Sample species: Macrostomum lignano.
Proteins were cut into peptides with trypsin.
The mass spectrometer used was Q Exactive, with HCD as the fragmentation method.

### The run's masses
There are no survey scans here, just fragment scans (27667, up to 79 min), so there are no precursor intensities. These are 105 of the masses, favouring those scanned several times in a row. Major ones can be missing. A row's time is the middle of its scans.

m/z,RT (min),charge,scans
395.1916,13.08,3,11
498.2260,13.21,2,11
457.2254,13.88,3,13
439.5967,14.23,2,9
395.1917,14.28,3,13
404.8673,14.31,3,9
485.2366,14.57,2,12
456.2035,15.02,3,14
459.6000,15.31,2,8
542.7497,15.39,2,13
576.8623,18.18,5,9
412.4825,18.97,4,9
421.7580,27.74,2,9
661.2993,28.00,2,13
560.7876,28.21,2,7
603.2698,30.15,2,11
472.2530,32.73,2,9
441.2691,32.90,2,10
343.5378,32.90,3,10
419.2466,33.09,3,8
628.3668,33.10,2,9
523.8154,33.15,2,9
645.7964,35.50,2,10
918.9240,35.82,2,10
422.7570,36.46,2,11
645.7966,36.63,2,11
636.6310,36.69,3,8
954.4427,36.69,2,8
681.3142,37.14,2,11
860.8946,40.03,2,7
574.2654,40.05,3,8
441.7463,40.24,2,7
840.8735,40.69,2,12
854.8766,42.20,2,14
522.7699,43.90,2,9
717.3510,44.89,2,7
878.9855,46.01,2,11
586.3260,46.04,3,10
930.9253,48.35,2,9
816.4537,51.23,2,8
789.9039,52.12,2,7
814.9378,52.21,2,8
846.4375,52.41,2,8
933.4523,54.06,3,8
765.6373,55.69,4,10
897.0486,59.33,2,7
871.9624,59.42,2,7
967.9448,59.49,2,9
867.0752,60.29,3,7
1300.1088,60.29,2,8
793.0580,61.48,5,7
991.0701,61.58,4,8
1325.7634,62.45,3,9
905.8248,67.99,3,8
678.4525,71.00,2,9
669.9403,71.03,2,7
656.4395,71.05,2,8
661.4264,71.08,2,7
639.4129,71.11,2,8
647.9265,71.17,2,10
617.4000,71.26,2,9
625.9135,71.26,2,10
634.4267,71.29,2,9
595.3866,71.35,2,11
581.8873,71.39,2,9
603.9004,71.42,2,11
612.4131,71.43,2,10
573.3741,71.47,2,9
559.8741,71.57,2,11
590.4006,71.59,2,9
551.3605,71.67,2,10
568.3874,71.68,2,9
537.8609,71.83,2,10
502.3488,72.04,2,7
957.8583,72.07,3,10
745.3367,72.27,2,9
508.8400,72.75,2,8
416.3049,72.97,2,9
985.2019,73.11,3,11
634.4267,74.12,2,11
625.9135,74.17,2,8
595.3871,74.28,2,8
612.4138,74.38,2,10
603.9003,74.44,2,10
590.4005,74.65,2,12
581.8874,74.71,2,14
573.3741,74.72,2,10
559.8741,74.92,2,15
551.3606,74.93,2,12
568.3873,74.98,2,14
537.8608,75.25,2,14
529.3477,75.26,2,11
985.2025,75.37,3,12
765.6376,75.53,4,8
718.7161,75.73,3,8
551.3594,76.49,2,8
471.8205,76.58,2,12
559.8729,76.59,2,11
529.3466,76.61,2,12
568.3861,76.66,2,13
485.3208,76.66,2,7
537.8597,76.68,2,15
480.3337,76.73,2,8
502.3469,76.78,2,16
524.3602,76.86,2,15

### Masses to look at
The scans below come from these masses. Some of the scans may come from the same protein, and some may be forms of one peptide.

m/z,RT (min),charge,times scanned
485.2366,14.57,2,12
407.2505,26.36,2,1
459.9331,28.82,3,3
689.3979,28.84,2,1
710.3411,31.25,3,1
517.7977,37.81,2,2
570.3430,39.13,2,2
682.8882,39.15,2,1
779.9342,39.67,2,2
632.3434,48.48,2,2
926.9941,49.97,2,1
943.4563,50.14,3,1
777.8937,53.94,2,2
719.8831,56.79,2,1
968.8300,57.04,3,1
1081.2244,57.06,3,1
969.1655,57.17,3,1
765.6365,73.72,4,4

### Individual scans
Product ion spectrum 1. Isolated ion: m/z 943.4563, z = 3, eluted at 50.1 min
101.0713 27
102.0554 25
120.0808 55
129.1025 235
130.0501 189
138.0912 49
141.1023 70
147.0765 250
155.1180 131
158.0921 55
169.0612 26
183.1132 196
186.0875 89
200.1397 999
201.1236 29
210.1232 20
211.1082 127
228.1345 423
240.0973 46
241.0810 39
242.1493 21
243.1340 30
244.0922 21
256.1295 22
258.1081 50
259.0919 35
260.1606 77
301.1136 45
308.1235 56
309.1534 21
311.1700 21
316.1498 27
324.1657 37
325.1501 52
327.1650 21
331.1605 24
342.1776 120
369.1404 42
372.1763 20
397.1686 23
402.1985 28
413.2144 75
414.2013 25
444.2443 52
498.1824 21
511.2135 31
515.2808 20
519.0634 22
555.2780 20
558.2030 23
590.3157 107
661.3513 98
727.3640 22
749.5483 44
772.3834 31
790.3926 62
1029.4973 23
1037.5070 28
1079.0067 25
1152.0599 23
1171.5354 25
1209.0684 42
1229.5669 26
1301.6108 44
Leading candidate: no reliable match

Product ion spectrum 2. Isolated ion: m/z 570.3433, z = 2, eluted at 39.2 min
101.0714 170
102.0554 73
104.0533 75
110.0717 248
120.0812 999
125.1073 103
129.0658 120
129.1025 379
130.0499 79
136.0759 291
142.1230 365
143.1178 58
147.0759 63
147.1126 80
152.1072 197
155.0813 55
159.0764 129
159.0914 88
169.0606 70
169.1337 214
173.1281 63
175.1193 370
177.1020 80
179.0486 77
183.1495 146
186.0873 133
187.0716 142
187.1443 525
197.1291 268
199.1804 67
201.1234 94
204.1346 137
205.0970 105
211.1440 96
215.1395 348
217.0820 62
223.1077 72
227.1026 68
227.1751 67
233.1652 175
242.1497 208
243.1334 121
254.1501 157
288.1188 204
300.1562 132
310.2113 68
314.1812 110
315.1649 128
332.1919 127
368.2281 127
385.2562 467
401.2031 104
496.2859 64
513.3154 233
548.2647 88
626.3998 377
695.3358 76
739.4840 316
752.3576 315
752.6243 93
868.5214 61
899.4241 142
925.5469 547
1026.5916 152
Leading candidate: LTGELLQPLR (confidence 0.99)
Protein: VWFA domain-containing protein (A0A1I8I9X3)
Annotation: y8 at 925.5469, a2 at 187.1443, y3 at 385.2562, y5 at 626.3998, y1 at 175.1193, b2 at 215.1395, y6 at 739.4840, b2-H2O at 197.1291, y4 at 513.3154, TGE internal at 288.1188, Imm-Q at 101.0714, b3-H2O at 254.1501, y9 at 1026.5916, GEL internal at 300.1562, y3-NH3 at 368.2281, b4 at 401.2031, Imm-E at 102.0554, y7 at 868.5214
Probable co-eluting peptide: GALFGFSEQGK, 2+, precursor 570.79. Ions: b2 at 129.0658, y1 at 147.1126, y2 at 204.1346, b3 at 242.1497, y3 at 332.1919, y5 at 548.2647, y6 at 695.3358, y7 at 752.3576, y8 at 899.4241

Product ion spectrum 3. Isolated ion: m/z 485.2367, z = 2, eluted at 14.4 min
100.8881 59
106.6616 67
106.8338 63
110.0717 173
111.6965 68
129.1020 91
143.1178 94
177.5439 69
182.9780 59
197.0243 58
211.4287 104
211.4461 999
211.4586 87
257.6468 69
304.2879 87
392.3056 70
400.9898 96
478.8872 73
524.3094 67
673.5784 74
Leading candidate: not identified

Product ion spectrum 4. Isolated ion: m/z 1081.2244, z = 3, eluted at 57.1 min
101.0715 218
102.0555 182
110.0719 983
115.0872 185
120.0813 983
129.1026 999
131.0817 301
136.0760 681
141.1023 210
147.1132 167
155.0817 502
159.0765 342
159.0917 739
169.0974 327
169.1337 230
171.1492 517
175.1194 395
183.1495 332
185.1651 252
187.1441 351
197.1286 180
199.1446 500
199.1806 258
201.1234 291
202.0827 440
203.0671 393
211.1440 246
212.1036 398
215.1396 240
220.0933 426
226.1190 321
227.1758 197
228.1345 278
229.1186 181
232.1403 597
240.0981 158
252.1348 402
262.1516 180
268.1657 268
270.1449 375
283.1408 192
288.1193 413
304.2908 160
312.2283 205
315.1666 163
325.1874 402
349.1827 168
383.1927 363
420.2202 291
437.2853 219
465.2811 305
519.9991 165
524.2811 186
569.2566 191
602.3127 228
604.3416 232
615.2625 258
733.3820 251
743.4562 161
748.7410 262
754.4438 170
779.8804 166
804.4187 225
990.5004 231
Leading candidate: VVLFQRPGGLPLSDSDPGLDADWAEALASSR isolated at M+2 (confidence 0.90)
Protein: Acyl-CoA synthetase short-chain family member 3, mitochondrial (A0A1I8HN53)
Annotation: Imm-F at 120.0813, Imm-W at 159.0917, a2 at 171.1492, b2 at 199.1446, PGGL internal at 325.1874, PGG internal at 212.1036, y1 at 175.1194, DPGL internal at 383.1927, y4 at 420.2202, GGL internal at 228.1345, GLP internal at 268.1657, PLSDSD internal at 615.2625, y7 at 733.3820, y6 at 604.3416, y9 at 990.5004, y8 at 804.4187, Imm-Q at 101.0715, b3 at 312.2283, PGLDAD internal at 569.2566, Imm-E at 102.0555, y2 at 262.1516, y3 at 349.1827, y15^2 at 779.8804, b6 at 743.4562

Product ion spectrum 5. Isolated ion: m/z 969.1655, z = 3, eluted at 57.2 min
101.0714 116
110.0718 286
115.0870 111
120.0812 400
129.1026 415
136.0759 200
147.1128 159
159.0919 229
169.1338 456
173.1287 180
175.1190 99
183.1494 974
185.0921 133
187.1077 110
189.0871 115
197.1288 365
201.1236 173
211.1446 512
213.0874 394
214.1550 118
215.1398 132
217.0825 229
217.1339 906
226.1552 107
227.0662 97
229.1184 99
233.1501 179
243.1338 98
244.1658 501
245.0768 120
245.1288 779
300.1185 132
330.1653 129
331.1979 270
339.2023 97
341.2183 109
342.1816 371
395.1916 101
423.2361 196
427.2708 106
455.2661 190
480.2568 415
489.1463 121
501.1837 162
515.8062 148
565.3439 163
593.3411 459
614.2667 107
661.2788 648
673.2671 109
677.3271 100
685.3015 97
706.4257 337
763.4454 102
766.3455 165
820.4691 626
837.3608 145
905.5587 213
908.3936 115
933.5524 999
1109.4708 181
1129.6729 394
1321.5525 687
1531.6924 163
Leading candidate: SVVHGILGGIPVPFPLPDSNAC[+57.0215]NTMSPK isolated at M+1 (confidence 0.99)
Protein: MD-2-related lipid-recognition domain-containing protein (BOX15_Mlig024849g3, A0A267FV31)
Annotation: b10 at 933.5524, IP-CO internal at 183.1494, PF-CO internal at 217.1339, PF internal at 245.1288, y12 at 1321.5525, y12^2 at 661.2788, b9 at 820.4691, IP internal at 211.1446, y2 at 244.1658, b6 at 593.3411, PV-CO internal at 169.1338, y1-H2O at 129.1026, b5 at 480.2568, Imm-F at 120.0812, PD internal at 213.0874, b12 at 1129.6729, PFP internal at 342.1816, PV internal at 197.1288, b7 at 706.4257, Imm-H at 110.0718, y3 at 331.1979, a10 at 905.5587, b4 at 423.2361, PFPL internal at 455.2661, y10 at 1109.4708, y14^2 at 766.3455, b12^2 at 565.3439, y14 at 1531.6924, y1 at 147.1128, b11^2 at 515.8062, y7 at 837.3608, SP internal at 185.0921, PDS internal at 300.1185, y6-H2O^2 at 330.1653, y8 at 908.3936, b2 at 187.1077, GILG internal at 341.2183, y2-H2O at 226.1552, b8 at 763.4454, y6 at 677.3271

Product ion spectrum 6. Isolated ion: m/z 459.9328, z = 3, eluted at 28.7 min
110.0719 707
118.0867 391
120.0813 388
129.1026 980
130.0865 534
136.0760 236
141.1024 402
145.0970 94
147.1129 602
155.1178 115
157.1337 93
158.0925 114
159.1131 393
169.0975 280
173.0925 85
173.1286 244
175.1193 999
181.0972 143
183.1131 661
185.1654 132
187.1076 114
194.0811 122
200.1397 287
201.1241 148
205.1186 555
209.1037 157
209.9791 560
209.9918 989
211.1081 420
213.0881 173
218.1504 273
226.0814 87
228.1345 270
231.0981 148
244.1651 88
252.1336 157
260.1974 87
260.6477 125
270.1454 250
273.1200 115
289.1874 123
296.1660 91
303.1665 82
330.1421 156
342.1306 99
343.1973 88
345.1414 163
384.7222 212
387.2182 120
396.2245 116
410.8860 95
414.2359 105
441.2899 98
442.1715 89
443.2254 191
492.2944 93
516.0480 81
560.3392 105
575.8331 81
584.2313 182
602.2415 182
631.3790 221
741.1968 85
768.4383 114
Leading candidate: LNPATLHAVTAAAK (confidence 0.99)
Protein: Electron transfer flavoprotein alpha/beta-subunit N-terminal domain-containing protein (BOX15_Mlig014121g3, A0A267G3A3)
Annotation: y1-H2O at 129.1026, Imm-H at 110.0719, y1 at 147.1129, y1-NH3 at 130.0865, b2-NH3 at 211.1081, a2 at 200.1397, y2 at 218.1504, b2 at 228.1345, PAT internal at 270.1454, y7 at 631.3790, y8^2 at 384.7222, PAT-H2O internal at 252.1336, y2-NH3 at 201.1241, y3 at 289.1874, b4 at 396.2245, y8 at 768.4383, y6 at 560.3392, y3^2 at 145.0970, y4-NH3 at 343.1973, y12^2 at 575.8331

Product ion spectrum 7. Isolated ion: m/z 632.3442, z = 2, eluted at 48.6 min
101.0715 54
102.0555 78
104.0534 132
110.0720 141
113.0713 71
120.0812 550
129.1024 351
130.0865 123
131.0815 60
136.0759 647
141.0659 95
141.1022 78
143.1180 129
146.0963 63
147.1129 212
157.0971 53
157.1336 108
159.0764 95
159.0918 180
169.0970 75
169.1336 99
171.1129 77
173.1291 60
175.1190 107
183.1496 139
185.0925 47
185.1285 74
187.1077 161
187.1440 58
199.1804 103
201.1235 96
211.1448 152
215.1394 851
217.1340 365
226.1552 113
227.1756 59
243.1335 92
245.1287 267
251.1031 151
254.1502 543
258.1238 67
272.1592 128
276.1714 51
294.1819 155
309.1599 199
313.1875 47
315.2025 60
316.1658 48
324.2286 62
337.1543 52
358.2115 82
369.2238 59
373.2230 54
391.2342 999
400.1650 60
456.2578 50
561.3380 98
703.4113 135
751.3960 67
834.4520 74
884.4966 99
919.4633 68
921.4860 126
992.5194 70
Leading candidate: GTLASMAAGLPFK (confidence 0.99)
Protein: Acyl-CoA synthetase short-chain family member 3, mitochondrial (A0A1I8HN53)
Annotation: y3 at 391.2342, Imm-F at 120.0812, b3-H2O at 254.1502, y1-H2O at 129.1024, y1 at 147.1129, y2 at 294.1819, y7 at 703.4113, Imm-M at 104.0534, b3 at 272.1592, y9 at 921.4860, y1-NH3 at 130.0865, y5 at 561.3380, b2-H2O at 141.0659, b2 at 159.0764, LPF internal at 358.2115, y8 at 834.4520, y10 at 992.5194, a2 at 131.0815, y3-H2O at 373.2230, y2-H2O at 276.1714, AAGL internal at 313.1875

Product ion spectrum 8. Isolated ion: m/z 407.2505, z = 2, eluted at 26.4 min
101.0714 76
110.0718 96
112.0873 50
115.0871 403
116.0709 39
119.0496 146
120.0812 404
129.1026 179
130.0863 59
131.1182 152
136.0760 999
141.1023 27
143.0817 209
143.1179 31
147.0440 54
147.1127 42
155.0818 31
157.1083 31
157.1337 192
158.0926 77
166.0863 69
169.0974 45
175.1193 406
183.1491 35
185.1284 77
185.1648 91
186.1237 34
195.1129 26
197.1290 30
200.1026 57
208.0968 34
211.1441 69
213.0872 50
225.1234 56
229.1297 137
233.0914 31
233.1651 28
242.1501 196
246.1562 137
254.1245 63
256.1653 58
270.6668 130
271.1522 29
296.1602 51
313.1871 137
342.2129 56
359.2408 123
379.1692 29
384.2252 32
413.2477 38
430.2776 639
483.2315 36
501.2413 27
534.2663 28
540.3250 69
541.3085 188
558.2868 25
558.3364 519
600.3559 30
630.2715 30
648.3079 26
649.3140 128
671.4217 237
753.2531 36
Leading candidate: AALQALAR (confidence 0.99)
Protein: Uncharacterized protein (BOX15_Mlig022712g1, A0A267GMF7)
Annotation: y4 at 430.2776, y5 at 558.3364, y1 at 175.1193, a2 at 115.0871, y6 at 671.4217, b2 at 143.0817, LQ internal at 242.1501, AL-CO internal at 157.1337, y5-NH3 at 541.3085, ALQ internal at 313.1871, y2-NH3 at 229.1297, y2 at 246.1562, y3 at 359.2408, AL internal at 185.1284, y1-NH3 at 158.0926, Imm-Q at 101.0714, b3 at 256.1653, QA internal at 200.1026, y3-NH3 at 342.2129, Imm-R-NH3 at 112.0873, y4-NH3 at 413.2477, b4 at 384.2252, y1-H2O at 157.1083

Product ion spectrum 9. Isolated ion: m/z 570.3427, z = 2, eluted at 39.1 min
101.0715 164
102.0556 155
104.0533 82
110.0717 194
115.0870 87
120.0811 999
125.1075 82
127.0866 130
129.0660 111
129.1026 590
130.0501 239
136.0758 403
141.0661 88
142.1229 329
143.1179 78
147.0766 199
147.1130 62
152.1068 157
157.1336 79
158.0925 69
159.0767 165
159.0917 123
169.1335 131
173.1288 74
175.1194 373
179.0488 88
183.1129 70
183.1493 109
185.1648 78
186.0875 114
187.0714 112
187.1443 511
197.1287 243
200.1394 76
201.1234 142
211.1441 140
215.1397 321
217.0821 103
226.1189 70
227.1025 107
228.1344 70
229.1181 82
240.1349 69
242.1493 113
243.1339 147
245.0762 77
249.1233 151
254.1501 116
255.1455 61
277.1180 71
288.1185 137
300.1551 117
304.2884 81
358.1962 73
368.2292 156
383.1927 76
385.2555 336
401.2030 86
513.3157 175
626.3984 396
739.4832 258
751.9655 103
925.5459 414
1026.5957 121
The same precursor as scan 2 and at about the same time. Shared peaks include scan 2's b4, y1, y3, y4, y5, y6, y8 and y9.
Leading candidate: LTGELLQPLR (confidence 0.99)
Protein: VWFA domain-containing protein (A0A1I8I9X3)
Annotation: a2 at 187.1443, y8 at 925.5459, y5 at 626.3984, y1 at 175.1194, y3 at 385.2555, b2 at 215.1397, y6 at 739.4832, b2-H2O at 197.1287, y4 at 513.3157, Imm-Q at 101.0715, y3-NH3 at 368.2292, Imm-E at 102.0556, TGE internal at 288.1185, y9 at 1026.5957, GEL internal at 300.1551, b3-H2O at 254.1501, b4 at 401.2030, b4-H2O at 383.1927, y1-NH3 at 158.0925

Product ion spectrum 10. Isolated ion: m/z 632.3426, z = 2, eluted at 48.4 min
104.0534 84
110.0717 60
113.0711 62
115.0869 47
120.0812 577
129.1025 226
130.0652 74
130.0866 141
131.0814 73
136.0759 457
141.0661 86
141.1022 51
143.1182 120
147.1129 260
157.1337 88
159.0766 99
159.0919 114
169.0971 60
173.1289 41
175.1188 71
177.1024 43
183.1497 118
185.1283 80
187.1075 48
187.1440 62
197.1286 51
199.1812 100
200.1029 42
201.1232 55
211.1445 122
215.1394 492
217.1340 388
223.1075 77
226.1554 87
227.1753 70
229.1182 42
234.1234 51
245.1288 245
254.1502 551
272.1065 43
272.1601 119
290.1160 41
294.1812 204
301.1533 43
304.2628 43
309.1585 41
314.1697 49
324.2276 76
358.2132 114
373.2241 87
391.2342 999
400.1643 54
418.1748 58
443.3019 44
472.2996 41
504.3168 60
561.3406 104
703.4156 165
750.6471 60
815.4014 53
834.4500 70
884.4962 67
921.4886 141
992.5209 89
Same precursor as scan 7 and at about the same time. Shared peaks include that scan's y1, y2, y3, y5, y7, y8, y9 and y10.
Leading candidate: GTLASMAAGLPFK (confidence 0.99)
Protein: Acyl-CoA synthetase short-chain family member 3, mitochondrial (A0A1I8HN53)
Annotation: y3 at 391.2342, Imm-F at 120.0812, b3-H2O at 254.1502, TL internal at 215.1394, PF-CO internal at 217.1340, y1 at 147.1129, PF internal at 245.1288, y1-H2O at 129.1025, y2 at 294.1812, y7 at 703.4156, y1-NH3 at 130.0866, y9 at 921.4886, LP internal at 211.1445, b3 at 272.1601, LP-CO internal at 183.1497, LPF internal at 358.2132, y5 at 561.3406, b2 at 159.0766, y10 at 992.5209, LA-CO internal at 157.1337, y3-H2O at 373.2241, b2-H2O at 141.0661, Imm-M at 104.0534, LA internal at 185.1283, a2 at 131.0814, y8 at 834.4500, TL-CO internal at 187.1440, y4 at 504.3168, TL-H2O internal at 197.1286, ASM-H2O internal at 272.1065, AAG internal at 200.1029, ASM internal at 290.1160

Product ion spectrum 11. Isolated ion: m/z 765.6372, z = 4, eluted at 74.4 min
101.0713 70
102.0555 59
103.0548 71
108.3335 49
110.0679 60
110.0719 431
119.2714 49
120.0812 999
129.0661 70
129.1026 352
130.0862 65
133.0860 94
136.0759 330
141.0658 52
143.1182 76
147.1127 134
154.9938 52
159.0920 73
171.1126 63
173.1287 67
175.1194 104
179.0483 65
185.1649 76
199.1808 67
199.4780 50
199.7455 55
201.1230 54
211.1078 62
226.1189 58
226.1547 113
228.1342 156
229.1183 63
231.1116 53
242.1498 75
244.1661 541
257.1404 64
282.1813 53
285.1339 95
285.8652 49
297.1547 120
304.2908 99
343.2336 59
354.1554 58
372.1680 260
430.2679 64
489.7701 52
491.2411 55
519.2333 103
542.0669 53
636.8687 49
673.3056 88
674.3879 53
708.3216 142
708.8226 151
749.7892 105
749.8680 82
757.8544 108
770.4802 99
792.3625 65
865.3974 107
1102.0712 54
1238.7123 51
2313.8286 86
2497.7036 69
Leading candidate: no reliable match

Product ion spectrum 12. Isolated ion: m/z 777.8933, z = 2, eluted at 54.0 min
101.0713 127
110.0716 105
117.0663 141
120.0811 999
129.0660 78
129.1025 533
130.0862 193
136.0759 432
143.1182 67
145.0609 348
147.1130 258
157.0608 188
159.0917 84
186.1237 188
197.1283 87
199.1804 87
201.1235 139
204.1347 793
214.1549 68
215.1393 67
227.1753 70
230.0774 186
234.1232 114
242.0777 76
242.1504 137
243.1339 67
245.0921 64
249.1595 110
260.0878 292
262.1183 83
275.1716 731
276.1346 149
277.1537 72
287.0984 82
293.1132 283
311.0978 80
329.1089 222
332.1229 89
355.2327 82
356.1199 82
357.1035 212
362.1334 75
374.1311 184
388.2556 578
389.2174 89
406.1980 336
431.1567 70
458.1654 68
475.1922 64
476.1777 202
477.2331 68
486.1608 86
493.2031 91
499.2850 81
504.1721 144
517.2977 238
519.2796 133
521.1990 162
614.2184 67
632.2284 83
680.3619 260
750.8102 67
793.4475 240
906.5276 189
Leading candidate: SGDNFQLLYELAGK (confidence 0.99)
Protein: Electron transfer flavoprotein alpha/beta-subunit N-terminal domain-containing protein (BOX15_Mlig014121g3, A0A267G3A3)
Annotation: Imm-F at 120.0811, y2 at 204.1347, y3 at 275.1716, y4 at 388.2556, y1-H2O at 129.1025, Imm-Y at 136.0759, b2 at 145.0609, LYE internal at 406.1980, b3 at 260.0878, YE internal at 293.1132, y6 at 680.3619, y1 at 147.1130, y7 at 793.4475, y5 at 517.2977, b4-NH3 at 357.1035, y1-NH3 at 130.0862, y8 at 906.5276, y2-H2O at 186.1237, DN internal at 230.0774, b4 at 374.1311, b5 at 521.1990, FQ internal at 276.1346, b5-NH3 at 504.1721, a2 at 117.0663, QL internal at 242.1504, LLYE internal at 519.2796, Imm-Q at 101.0713, NF-CO internal at 234.1232, LY-CO internal at 249.1595, a5 at 493.2031, FQL internal at 389.2174, LL-CO internal at 199.1804, b6-NH3 at 632.2284, NF internal at 262.1183, QLL internal at 355.2327, b4-H2O at 356.1199, GDN internal at 287.0984, y5-H2O at 499.2850, AG internal at 129.0660, b3-H2O at 242.0777, LY internal at 277.1537, LL internal at 227.1753, QL-CO internal at 214.1549, YELA internal at 477.2331, EL internal at 243.1339, EL-CO internal at 215.1393

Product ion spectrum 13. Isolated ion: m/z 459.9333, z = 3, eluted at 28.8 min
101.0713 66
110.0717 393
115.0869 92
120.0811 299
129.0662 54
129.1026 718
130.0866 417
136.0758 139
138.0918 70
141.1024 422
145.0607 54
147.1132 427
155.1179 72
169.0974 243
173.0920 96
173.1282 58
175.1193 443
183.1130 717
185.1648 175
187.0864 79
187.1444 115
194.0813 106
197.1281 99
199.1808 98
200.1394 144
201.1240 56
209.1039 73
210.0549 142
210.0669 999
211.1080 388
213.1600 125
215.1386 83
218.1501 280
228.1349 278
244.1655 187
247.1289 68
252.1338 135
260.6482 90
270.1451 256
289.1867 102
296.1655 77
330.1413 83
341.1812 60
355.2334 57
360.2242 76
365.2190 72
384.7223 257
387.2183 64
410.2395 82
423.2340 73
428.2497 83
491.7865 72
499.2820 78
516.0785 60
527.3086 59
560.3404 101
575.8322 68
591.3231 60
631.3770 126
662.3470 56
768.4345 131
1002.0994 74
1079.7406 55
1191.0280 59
The same precursor as scan 6 and at about the same time. Recurring here: scan 6's y1, y2, y3, y6, y7, y8, y8^2 and y12^2.
Leading candidate: LNPATLHAVTAAAK (confidence 0.99)
Protein: Electron transfer flavoprotein alpha/beta-subunit N-terminal domain-containing protein (BOX15_Mlig014121g3, A0A267G3A3)
Annotation: y1-H2O at 129.1026, y1 at 147.1132, y1-NH3 at 130.0866, Imm-H at 110.0717, b2-NH3 at 211.1080, y2 at 218.1501, b2 at 228.1349, y8^2 at 384.7223, PAT internal at 270.1451, a2 at 200.1394, PAT-H2O internal at 252.1338, y8 at 768.4345, y7 at 631.3770, y3 at 289.1867, y6 at 560.3404, y4 at 360.2242, ATLH internal at 423.2340, y10^2 at 491.7865, y12^2 at 575.8322, PATLHA internal at 591.3231, y11^2 at 527.3086, y2-NH3 at 201.1240

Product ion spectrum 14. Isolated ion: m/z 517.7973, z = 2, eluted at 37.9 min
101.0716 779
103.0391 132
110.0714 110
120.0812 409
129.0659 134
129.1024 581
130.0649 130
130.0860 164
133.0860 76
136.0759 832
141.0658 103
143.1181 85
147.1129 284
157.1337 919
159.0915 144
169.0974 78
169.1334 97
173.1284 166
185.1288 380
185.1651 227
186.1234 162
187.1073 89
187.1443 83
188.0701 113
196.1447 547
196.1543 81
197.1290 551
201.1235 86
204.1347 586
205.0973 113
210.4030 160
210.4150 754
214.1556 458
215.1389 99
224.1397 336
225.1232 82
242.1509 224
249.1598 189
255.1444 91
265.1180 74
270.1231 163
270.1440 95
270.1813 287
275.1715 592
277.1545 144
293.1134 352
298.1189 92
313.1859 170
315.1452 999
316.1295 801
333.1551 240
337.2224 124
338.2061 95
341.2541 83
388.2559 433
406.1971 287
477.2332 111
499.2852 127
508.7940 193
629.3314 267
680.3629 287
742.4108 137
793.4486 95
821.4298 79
Relative to scan 12, the neutral mass is about 520.19 Da lighter. The peaks in common include that scan's y1, y2, y3, y4, y6 and y7.
Leading candidate: QLLYELAGK (confidence 0.99)
Protein: Electron transfer flavoprotein alpha/beta-subunit N-terminal domain-containing protein (BOX15_Mlig014121g3, A0A267G3A3)
Annotation: Imm-Y at 136.0759, a1 at 101.0716, y3 at 275.1715, y2 at 204.1347, y1-H2O at 129.1024, a2 at 214.1556, y4 at 388.2559, b2-H2O at 224.1397, LYE internal at 406.1971, y6 at 680.3629, y1 at 147.1129, b5-H2O at 629.3314, b2 at 242.1509, parent-H2O^2 at 508.7940, y1-NH3 at 130.0860, y2-H2O at 186.1234, b6-H2O at 742.4108, y5-H2O at 499.2852, b3-H2O at 337.2224, YELA internal at 477.2332, y7 at 793.4486, b3-NH3 at 338.2061, y2-NH3 at 187.1073, b2-NH3 at 225.1232

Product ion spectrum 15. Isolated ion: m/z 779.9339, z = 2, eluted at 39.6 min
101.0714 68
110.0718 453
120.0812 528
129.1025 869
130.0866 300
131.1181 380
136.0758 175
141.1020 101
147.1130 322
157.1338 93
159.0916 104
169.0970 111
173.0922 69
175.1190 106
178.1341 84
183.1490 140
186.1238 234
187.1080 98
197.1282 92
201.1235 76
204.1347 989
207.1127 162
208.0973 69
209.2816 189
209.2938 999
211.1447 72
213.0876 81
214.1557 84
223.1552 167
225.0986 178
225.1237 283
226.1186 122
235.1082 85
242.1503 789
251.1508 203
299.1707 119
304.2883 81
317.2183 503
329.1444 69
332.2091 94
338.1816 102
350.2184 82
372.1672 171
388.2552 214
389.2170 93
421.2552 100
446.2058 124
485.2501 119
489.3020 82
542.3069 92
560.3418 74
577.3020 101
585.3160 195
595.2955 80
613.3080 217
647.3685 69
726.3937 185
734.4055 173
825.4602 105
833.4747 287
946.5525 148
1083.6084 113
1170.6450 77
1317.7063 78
Leading candidate: LQFSHIVSSATALGK (confidence 0.99)
Protein: Electron transfer flavoprotein alpha/beta-subunit N-terminal domain-containing protein (BOX15_Mlig014121g3, A0A267G3A3)
Annotation: y2 at 204.1347, y1-H2O at 129.1025, b2 at 242.1503, Imm-F at 120.0812, y3 at 317.2183, Imm-H at 110.0718, y1 at 147.1130, y1-NH3 at 130.0866, y9 at 833.4747, b2-NH3 at 225.1237, y2-H2O at 186.1238, b5 at 613.3080, y4 at 388.2552, HI internal at 251.1508, a5 at 585.3160, b6 at 726.3937, SH internal at 225.0986, y8 at 734.4055, FSH internal at 372.1672, HI-CO internal at 223.1552, FS-CO internal at 207.1127, y10 at 946.5525, FSHI internal at 485.2501, y11 at 1083.6084, b7 at 825.4602, SHI internal at 338.1816, b11-H2O^2 at 577.3020, y2-NH3 at 187.1080, b3 at 389.2170, y11^2 at 542.3069, FS internal at 235.1082, a2 at 214.1557, HIV internal at 350.2184, y5 at 489.3020, b5-H2O at 595.2955, y13 at 1317.7063, y12 at 1170.6450, y6 at 560.3418, y7 at 647.3685, AT internal at 173.0922, Imm-Q at 101.0714

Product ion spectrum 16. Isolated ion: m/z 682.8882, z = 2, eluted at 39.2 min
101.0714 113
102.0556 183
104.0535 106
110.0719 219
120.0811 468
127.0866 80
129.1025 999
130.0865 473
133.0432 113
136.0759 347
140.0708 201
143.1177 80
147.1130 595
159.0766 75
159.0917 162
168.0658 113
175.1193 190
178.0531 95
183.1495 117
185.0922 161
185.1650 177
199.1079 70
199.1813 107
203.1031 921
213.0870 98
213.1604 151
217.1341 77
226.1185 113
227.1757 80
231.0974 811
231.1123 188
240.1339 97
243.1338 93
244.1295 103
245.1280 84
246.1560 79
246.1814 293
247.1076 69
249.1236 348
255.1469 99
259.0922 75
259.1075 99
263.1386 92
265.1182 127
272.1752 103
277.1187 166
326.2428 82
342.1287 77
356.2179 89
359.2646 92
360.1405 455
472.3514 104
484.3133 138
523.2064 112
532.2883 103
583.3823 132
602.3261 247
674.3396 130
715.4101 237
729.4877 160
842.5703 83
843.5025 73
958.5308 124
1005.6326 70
Leading candidate: TEEYIKELLVK (confidence 0.99)
Protein: Coactosin-like protein (BOX15_Mlig007638g1, A0A267FP88)
Annotation: y1-H2O at 129.1025, a2 at 203.1031, b2 at 231.0974, y1 at 147.1130, y1-NH3 at 130.0865, b3 at 360.1405, Imm-Y at 136.0759, y2 at 246.1814, Imm-E at 102.0556, y6 at 729.4877, IKEL internal at 484.3133, y5-H2O at 583.3823, b4 at 523.2064, y4 at 472.3514, b2-H2O at 213.0870, y3 at 359.2646, ELL internal at 356.2179, y7 at 842.5703, LLV internal at 326.2428, b3-H2O at 342.1287, y8 at 1005.6326

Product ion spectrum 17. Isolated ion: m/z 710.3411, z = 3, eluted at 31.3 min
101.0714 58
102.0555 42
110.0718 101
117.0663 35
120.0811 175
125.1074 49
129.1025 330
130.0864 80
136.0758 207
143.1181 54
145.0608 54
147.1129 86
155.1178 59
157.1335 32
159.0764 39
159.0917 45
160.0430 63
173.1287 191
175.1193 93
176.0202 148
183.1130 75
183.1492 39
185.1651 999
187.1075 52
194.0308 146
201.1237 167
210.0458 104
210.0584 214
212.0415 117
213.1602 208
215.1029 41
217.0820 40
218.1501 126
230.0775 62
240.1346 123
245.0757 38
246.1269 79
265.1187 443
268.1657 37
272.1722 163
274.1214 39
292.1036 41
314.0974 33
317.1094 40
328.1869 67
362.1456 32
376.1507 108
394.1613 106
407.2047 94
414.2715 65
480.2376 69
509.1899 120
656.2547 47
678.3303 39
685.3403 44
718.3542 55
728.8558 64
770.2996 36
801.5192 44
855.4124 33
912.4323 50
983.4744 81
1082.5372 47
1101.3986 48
Leading candidate: LSGSGGDVTC[+57.0215]LVAGHGC[+57.0215]SPVAK (confidence 0.99)
Protein: Electron transfer flavoprotein alpha/beta-subunit N-terminal domain-containing protein (BOX15_Mlig014121g3, A0A267G3A3)
Annotation: y1-H2O at 129.1025, a2 at 173.1287, b2 at 201.1237, y2 at 218.1501, b3-H2O at 240.1346, Imm-H at 110.0718, y1 at 147.1129, y10 at 983.4744, y1-NH3 at 130.0864, b2-H2O at 183.1130, y4 at 414.2715, y14^2 at 728.8558, GGD internal at 230.0775, y7 at 718.3542, y9 at 912.4323, y11 at 1082.5372, SGGD internal at 317.1094, y13^2 at 678.3303, PVA internal at 268.1657, y8 at 855.4124

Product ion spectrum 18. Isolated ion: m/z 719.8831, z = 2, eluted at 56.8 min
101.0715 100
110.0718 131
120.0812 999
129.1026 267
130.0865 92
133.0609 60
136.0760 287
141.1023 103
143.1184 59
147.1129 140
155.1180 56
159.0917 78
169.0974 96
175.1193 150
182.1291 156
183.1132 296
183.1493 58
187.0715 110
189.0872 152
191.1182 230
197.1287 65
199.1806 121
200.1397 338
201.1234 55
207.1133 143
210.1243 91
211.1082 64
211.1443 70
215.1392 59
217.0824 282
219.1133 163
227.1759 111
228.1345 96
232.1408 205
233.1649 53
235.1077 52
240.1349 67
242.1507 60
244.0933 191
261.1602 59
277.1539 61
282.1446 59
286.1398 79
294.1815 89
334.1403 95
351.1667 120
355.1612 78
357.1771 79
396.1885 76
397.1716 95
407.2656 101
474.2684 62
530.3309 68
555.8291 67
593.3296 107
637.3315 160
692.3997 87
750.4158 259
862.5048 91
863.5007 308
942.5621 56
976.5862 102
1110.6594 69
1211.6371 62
Leading candidate: QVADYGLVADLFK (confidence 0.99)
Protein: Electron transfer flavoprotein alpha/beta-subunit N-terminal domain-containing protein (BOX15_Mlig014121g3, A0A267G3A3)
Annotation: Imm-F at 120.0812, a2 at 200.1397, Imm-Y at 136.0760, y1-H2O at 129.1026, y1 at 147.1129, y5 at 593.3296, y3 at 407.2656, a1 at 101.0715, b2 at 228.1345, b4-NH3 at 397.1716, y1-NH3 at 130.0865, b2-H2O at 210.1243, y8 at 862.5048, y2 at 294.1815, y6 at 692.3997, VAD internal at 286.1398, b4-H2O at 396.1885, b2-NH3 at 211.1082, y11 at 1211.6371, y2-NH3 at 277.1539, b3-NH3 at 282.1446

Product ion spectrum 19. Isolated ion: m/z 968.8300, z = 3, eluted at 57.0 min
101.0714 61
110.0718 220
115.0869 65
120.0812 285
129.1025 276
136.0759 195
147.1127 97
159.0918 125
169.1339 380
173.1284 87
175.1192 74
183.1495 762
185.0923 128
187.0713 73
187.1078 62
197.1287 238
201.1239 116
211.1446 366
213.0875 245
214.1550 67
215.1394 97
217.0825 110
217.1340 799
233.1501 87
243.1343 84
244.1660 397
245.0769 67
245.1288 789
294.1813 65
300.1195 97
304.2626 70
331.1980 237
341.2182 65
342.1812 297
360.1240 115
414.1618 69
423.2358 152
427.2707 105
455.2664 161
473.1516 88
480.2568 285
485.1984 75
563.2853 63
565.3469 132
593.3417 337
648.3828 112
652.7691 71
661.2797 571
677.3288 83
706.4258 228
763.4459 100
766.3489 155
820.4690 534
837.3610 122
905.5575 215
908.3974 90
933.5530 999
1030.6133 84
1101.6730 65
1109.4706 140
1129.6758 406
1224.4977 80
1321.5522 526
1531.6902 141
Leading candidate: SVVHGILGGIPVPFPLPDSNAC[+57.0215]NTMSPK (confidence 0.99)
Protein: MD-2-related lipid-recognition domain-containing protein (BOX15_Mlig024849g3, A0A267FV31)
Annotation: b10 at 933.5530, PF-CO internal at 217.1340, PF internal at 245.1288, IP-CO internal at 183.1495, y12^2 at 661.2797, b9 at 820.4690, y12 at 1321.5522, b12 at 1129.6758, y2 at 244.1660, PV-CO internal at 169.1339, IP internal at 211.1446, b6 at 593.3417, PFP internal at 342.1812, Imm-F at 120.0812, b5 at 480.2568, y1-H2O at 129.1025, PD internal at 213.0875, PV internal at 197.1287, y3 at 331.1980, b7 at 706.4258, Imm-H at 110.0718, a10 at 905.5575, PFPL internal at 455.2664, y14^2 at 766.3489, b4 at 423.2358, y14 at 1531.6902, y10 at 1109.4706, a6 at 565.3469, SP internal at 185.0923, y7 at 837.3610, b8 at 763.4459, y1 at 147.1127, PDS internal at 300.1195, y8 at 908.3974, b11 at 1030.6133, y6 at 677.3288, y11 at 1224.4977, PDSNA internal at 485.1984, y12-NH3^2 at 652.7691, PDSN internal at 414.1618, a12 at 1101.6730, PVP internal at 294.1813, GILG internal at 341.2182, y5 at 563.2853, b2 at 187.1078

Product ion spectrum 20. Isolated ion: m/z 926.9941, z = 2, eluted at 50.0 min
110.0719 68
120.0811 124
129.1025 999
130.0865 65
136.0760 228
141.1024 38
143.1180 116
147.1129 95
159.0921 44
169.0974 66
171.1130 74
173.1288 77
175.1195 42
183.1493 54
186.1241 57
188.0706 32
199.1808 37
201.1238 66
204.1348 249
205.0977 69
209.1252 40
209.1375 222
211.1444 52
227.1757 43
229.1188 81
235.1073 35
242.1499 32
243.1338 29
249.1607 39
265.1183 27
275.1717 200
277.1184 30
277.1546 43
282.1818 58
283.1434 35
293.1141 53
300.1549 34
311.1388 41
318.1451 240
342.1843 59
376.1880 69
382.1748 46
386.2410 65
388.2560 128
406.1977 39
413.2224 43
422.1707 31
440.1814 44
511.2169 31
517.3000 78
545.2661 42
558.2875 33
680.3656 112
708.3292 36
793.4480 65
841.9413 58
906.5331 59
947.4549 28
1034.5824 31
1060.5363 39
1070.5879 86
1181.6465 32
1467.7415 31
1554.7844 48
Relative to scan 12, the neutral mass is about 298.20 Da heavier. Recurring here: that scan's y1, y2, y3, y4, y5, y6, y7 and y8. Shifted by that mass: that scan's b3 to 558.2875 (b6 here).
Leading candidate: GLKSGDNFQLLYELAGK (confidence 0.99)
Protein: Electron transfer flavoprotein alpha/beta-subunit N-terminal domain-containing protein (BOX15_Mlig014121g3, A0A267G3A3)
Annotation: y1-H2O at 129.1025, y2 at 204.1348, Imm-Y at 136.0760, y3 at 275.1717, y4 at 388.2560, Imm-F at 120.0811, a2 at 143.1180, y6 at 680.3656, y1 at 147.1129, y5 at 517.3000, b2 at 171.1130, b4 at 386.2410, y7 at 793.4480, y1-NH3 at 130.0865, y8 at 906.5331, b3-NH3 at 282.1818, y15^2 at 841.9413, y2-H2O at 186.1241, y14 at 1554.7844, LYE internal at 406.1977, b10 at 1060.5363, b6 at 558.2875, y10 at 1181.6465, LAG internal at 242.1499, y13 at 1467.7415, y9 at 1034.5824, b9 at 947.4549

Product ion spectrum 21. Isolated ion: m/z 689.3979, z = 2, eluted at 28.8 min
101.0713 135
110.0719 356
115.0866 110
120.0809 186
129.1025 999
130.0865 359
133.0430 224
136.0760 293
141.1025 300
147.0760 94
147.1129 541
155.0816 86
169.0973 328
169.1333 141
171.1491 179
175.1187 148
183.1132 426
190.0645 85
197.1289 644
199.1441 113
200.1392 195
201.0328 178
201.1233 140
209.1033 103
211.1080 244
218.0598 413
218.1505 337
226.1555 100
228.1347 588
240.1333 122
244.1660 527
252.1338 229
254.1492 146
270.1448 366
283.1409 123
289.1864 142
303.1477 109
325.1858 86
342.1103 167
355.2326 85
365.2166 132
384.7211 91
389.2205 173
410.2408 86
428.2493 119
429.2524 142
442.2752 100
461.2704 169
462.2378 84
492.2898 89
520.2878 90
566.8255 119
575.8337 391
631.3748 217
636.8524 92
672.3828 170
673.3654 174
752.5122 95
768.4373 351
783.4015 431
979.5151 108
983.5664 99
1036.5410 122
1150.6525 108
Same neutral mass as scan 13, in a different charge state and at about the same time. Recurring here: scan 13's b2, y1, y2, y3, y7, y8, y8^2 and y12^2.
Leading candidate: LNPATLHAVTAAAK (confidence 0.99)
Protein: Electron transfer flavoprotein alpha/beta-subunit N-terminal domain-containing protein (BOX15_Mlig014121g3, A0A267G3A3)
Annotation: y1-H2O at 129.1025, b2 at 228.1347, y1 at 147.1129, y12^2 at 575.8337, PAT internal at 270.1448, y1-NH3 at 130.0865, Imm-H at 110.0719, y8 at 768.4373, y2 at 218.1505, b2-NH3 at 211.1080, PAT-H2O internal at 252.1338, y7 at 631.3748, a2 at 200.1392, y5 at 461.2704, y3 at 289.1864, y2-NH3 at 201.1233, NPA internal at 283.1409, y12-H2O^2 at 566.8255, y12 at 1150.6525, y8^2 at 384.7211, PATLH internal at 520.2878, b3 at 325.1858

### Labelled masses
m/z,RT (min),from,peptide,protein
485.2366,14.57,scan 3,no label,-
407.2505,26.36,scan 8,AALQALAR,Uncharacterized protein (A0A267GMF7)
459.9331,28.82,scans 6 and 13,LNPATLHAVTAAAK,Electron transfer flavoprotein alpha/beta-subunit N-terminal domain-containing protein (A0A267G3A3)
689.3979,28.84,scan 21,LNPATLHAVTAAAK,Electron transfer flavoprotein alpha/beta-subunit N-terminal domain-containing protein (A0A267G3A3)
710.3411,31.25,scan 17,LSGSGGDVTC[+57.0215]LVAGHGC[+57.0215]SPVAK,Electron transfer flavoprotein alpha/beta-subunit N-terminal domain-containing protein (A0A267G3A3)
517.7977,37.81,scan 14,QLLYELAGK,Electron transfer flavoprotein alpha/beta-subunit N-terminal domain-containing protein (A0A267G3A3)
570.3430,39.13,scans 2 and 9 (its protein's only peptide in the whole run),LTGELLQPLR,VWFA domain-containing protein (A0A1I8I9X3) (rests on one peptide)
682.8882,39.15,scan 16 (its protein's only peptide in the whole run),TEEYIKELLVK,Coactosin-like protein (A0A267FP88) (rests on one peptide)
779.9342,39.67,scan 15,LQFSHIVSSATALGK,Electron transfer flavoprotein alpha/beta-subunit N-terminal domain-containing protein (A0A267G3A3)
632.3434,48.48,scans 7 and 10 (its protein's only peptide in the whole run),GTLASMAAGLPFK,"Acyl-CoA synthetase short-chain family member 3, mitochondrial (A0A1I8HN53) (rests on one peptide)"
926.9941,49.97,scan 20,GLKSGDNFQLLYELAGK,Electron transfer flavoprotein alpha/beta-subunit N-terminal domain-containing protein (A0A267G3A3)
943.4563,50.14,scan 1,no label,-
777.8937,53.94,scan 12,SGDNFQLLYELAGK,Electron transfer flavoprotein alpha/beta-subunit N-terminal domain-containing protein (A0A267G3A3)
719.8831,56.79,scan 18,QVADYGLVADLFK,Electron transfer flavoprotein alpha/beta-subunit N-terminal domain-containing protein (A0A267G3A3)
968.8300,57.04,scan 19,SVVHGILGGIPVPFPLPDSNAC[+57.0215]NTMSPK,MD-2-related lipid-recognition domain-containing protein (A0A267FV31)
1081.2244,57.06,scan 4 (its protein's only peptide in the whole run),VVLFQRPGGLPLSDSDPGLDADWAEALASSR isolated at M+2,"Acyl-CoA synthetase short-chain family member 3, mitochondrial (A0A1I8HN53) (rests on one peptide)"
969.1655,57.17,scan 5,SVVHGILGGIPVPFPLPDSNAC[+57.0215]NTMSPK isolated at M+1,MD-2-related lipid-recognition domain-containing protein (A0A267FV31)
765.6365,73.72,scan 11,no label,-

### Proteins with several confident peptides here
- Scans 4, 7 and 10: 2 peptides of Acyl-CoA synthetase short-chain family member 3, mitochondrial (A0A1I8HN53). These scans cover residues 292-322 and 684-696 of its 705 residues.
- Scans 6, 12, 13, 14, 15, 17, 18, 20 and 21: 7 peptides of Electron transfer flavoprotein alpha/beta-subunit N-terminal domain-containing protein (BOX15_Mlig014121g3, A0A267G3A3). These scans cover residues 94-129, 167-181, 290-306 and 375-387 of its 397 residues.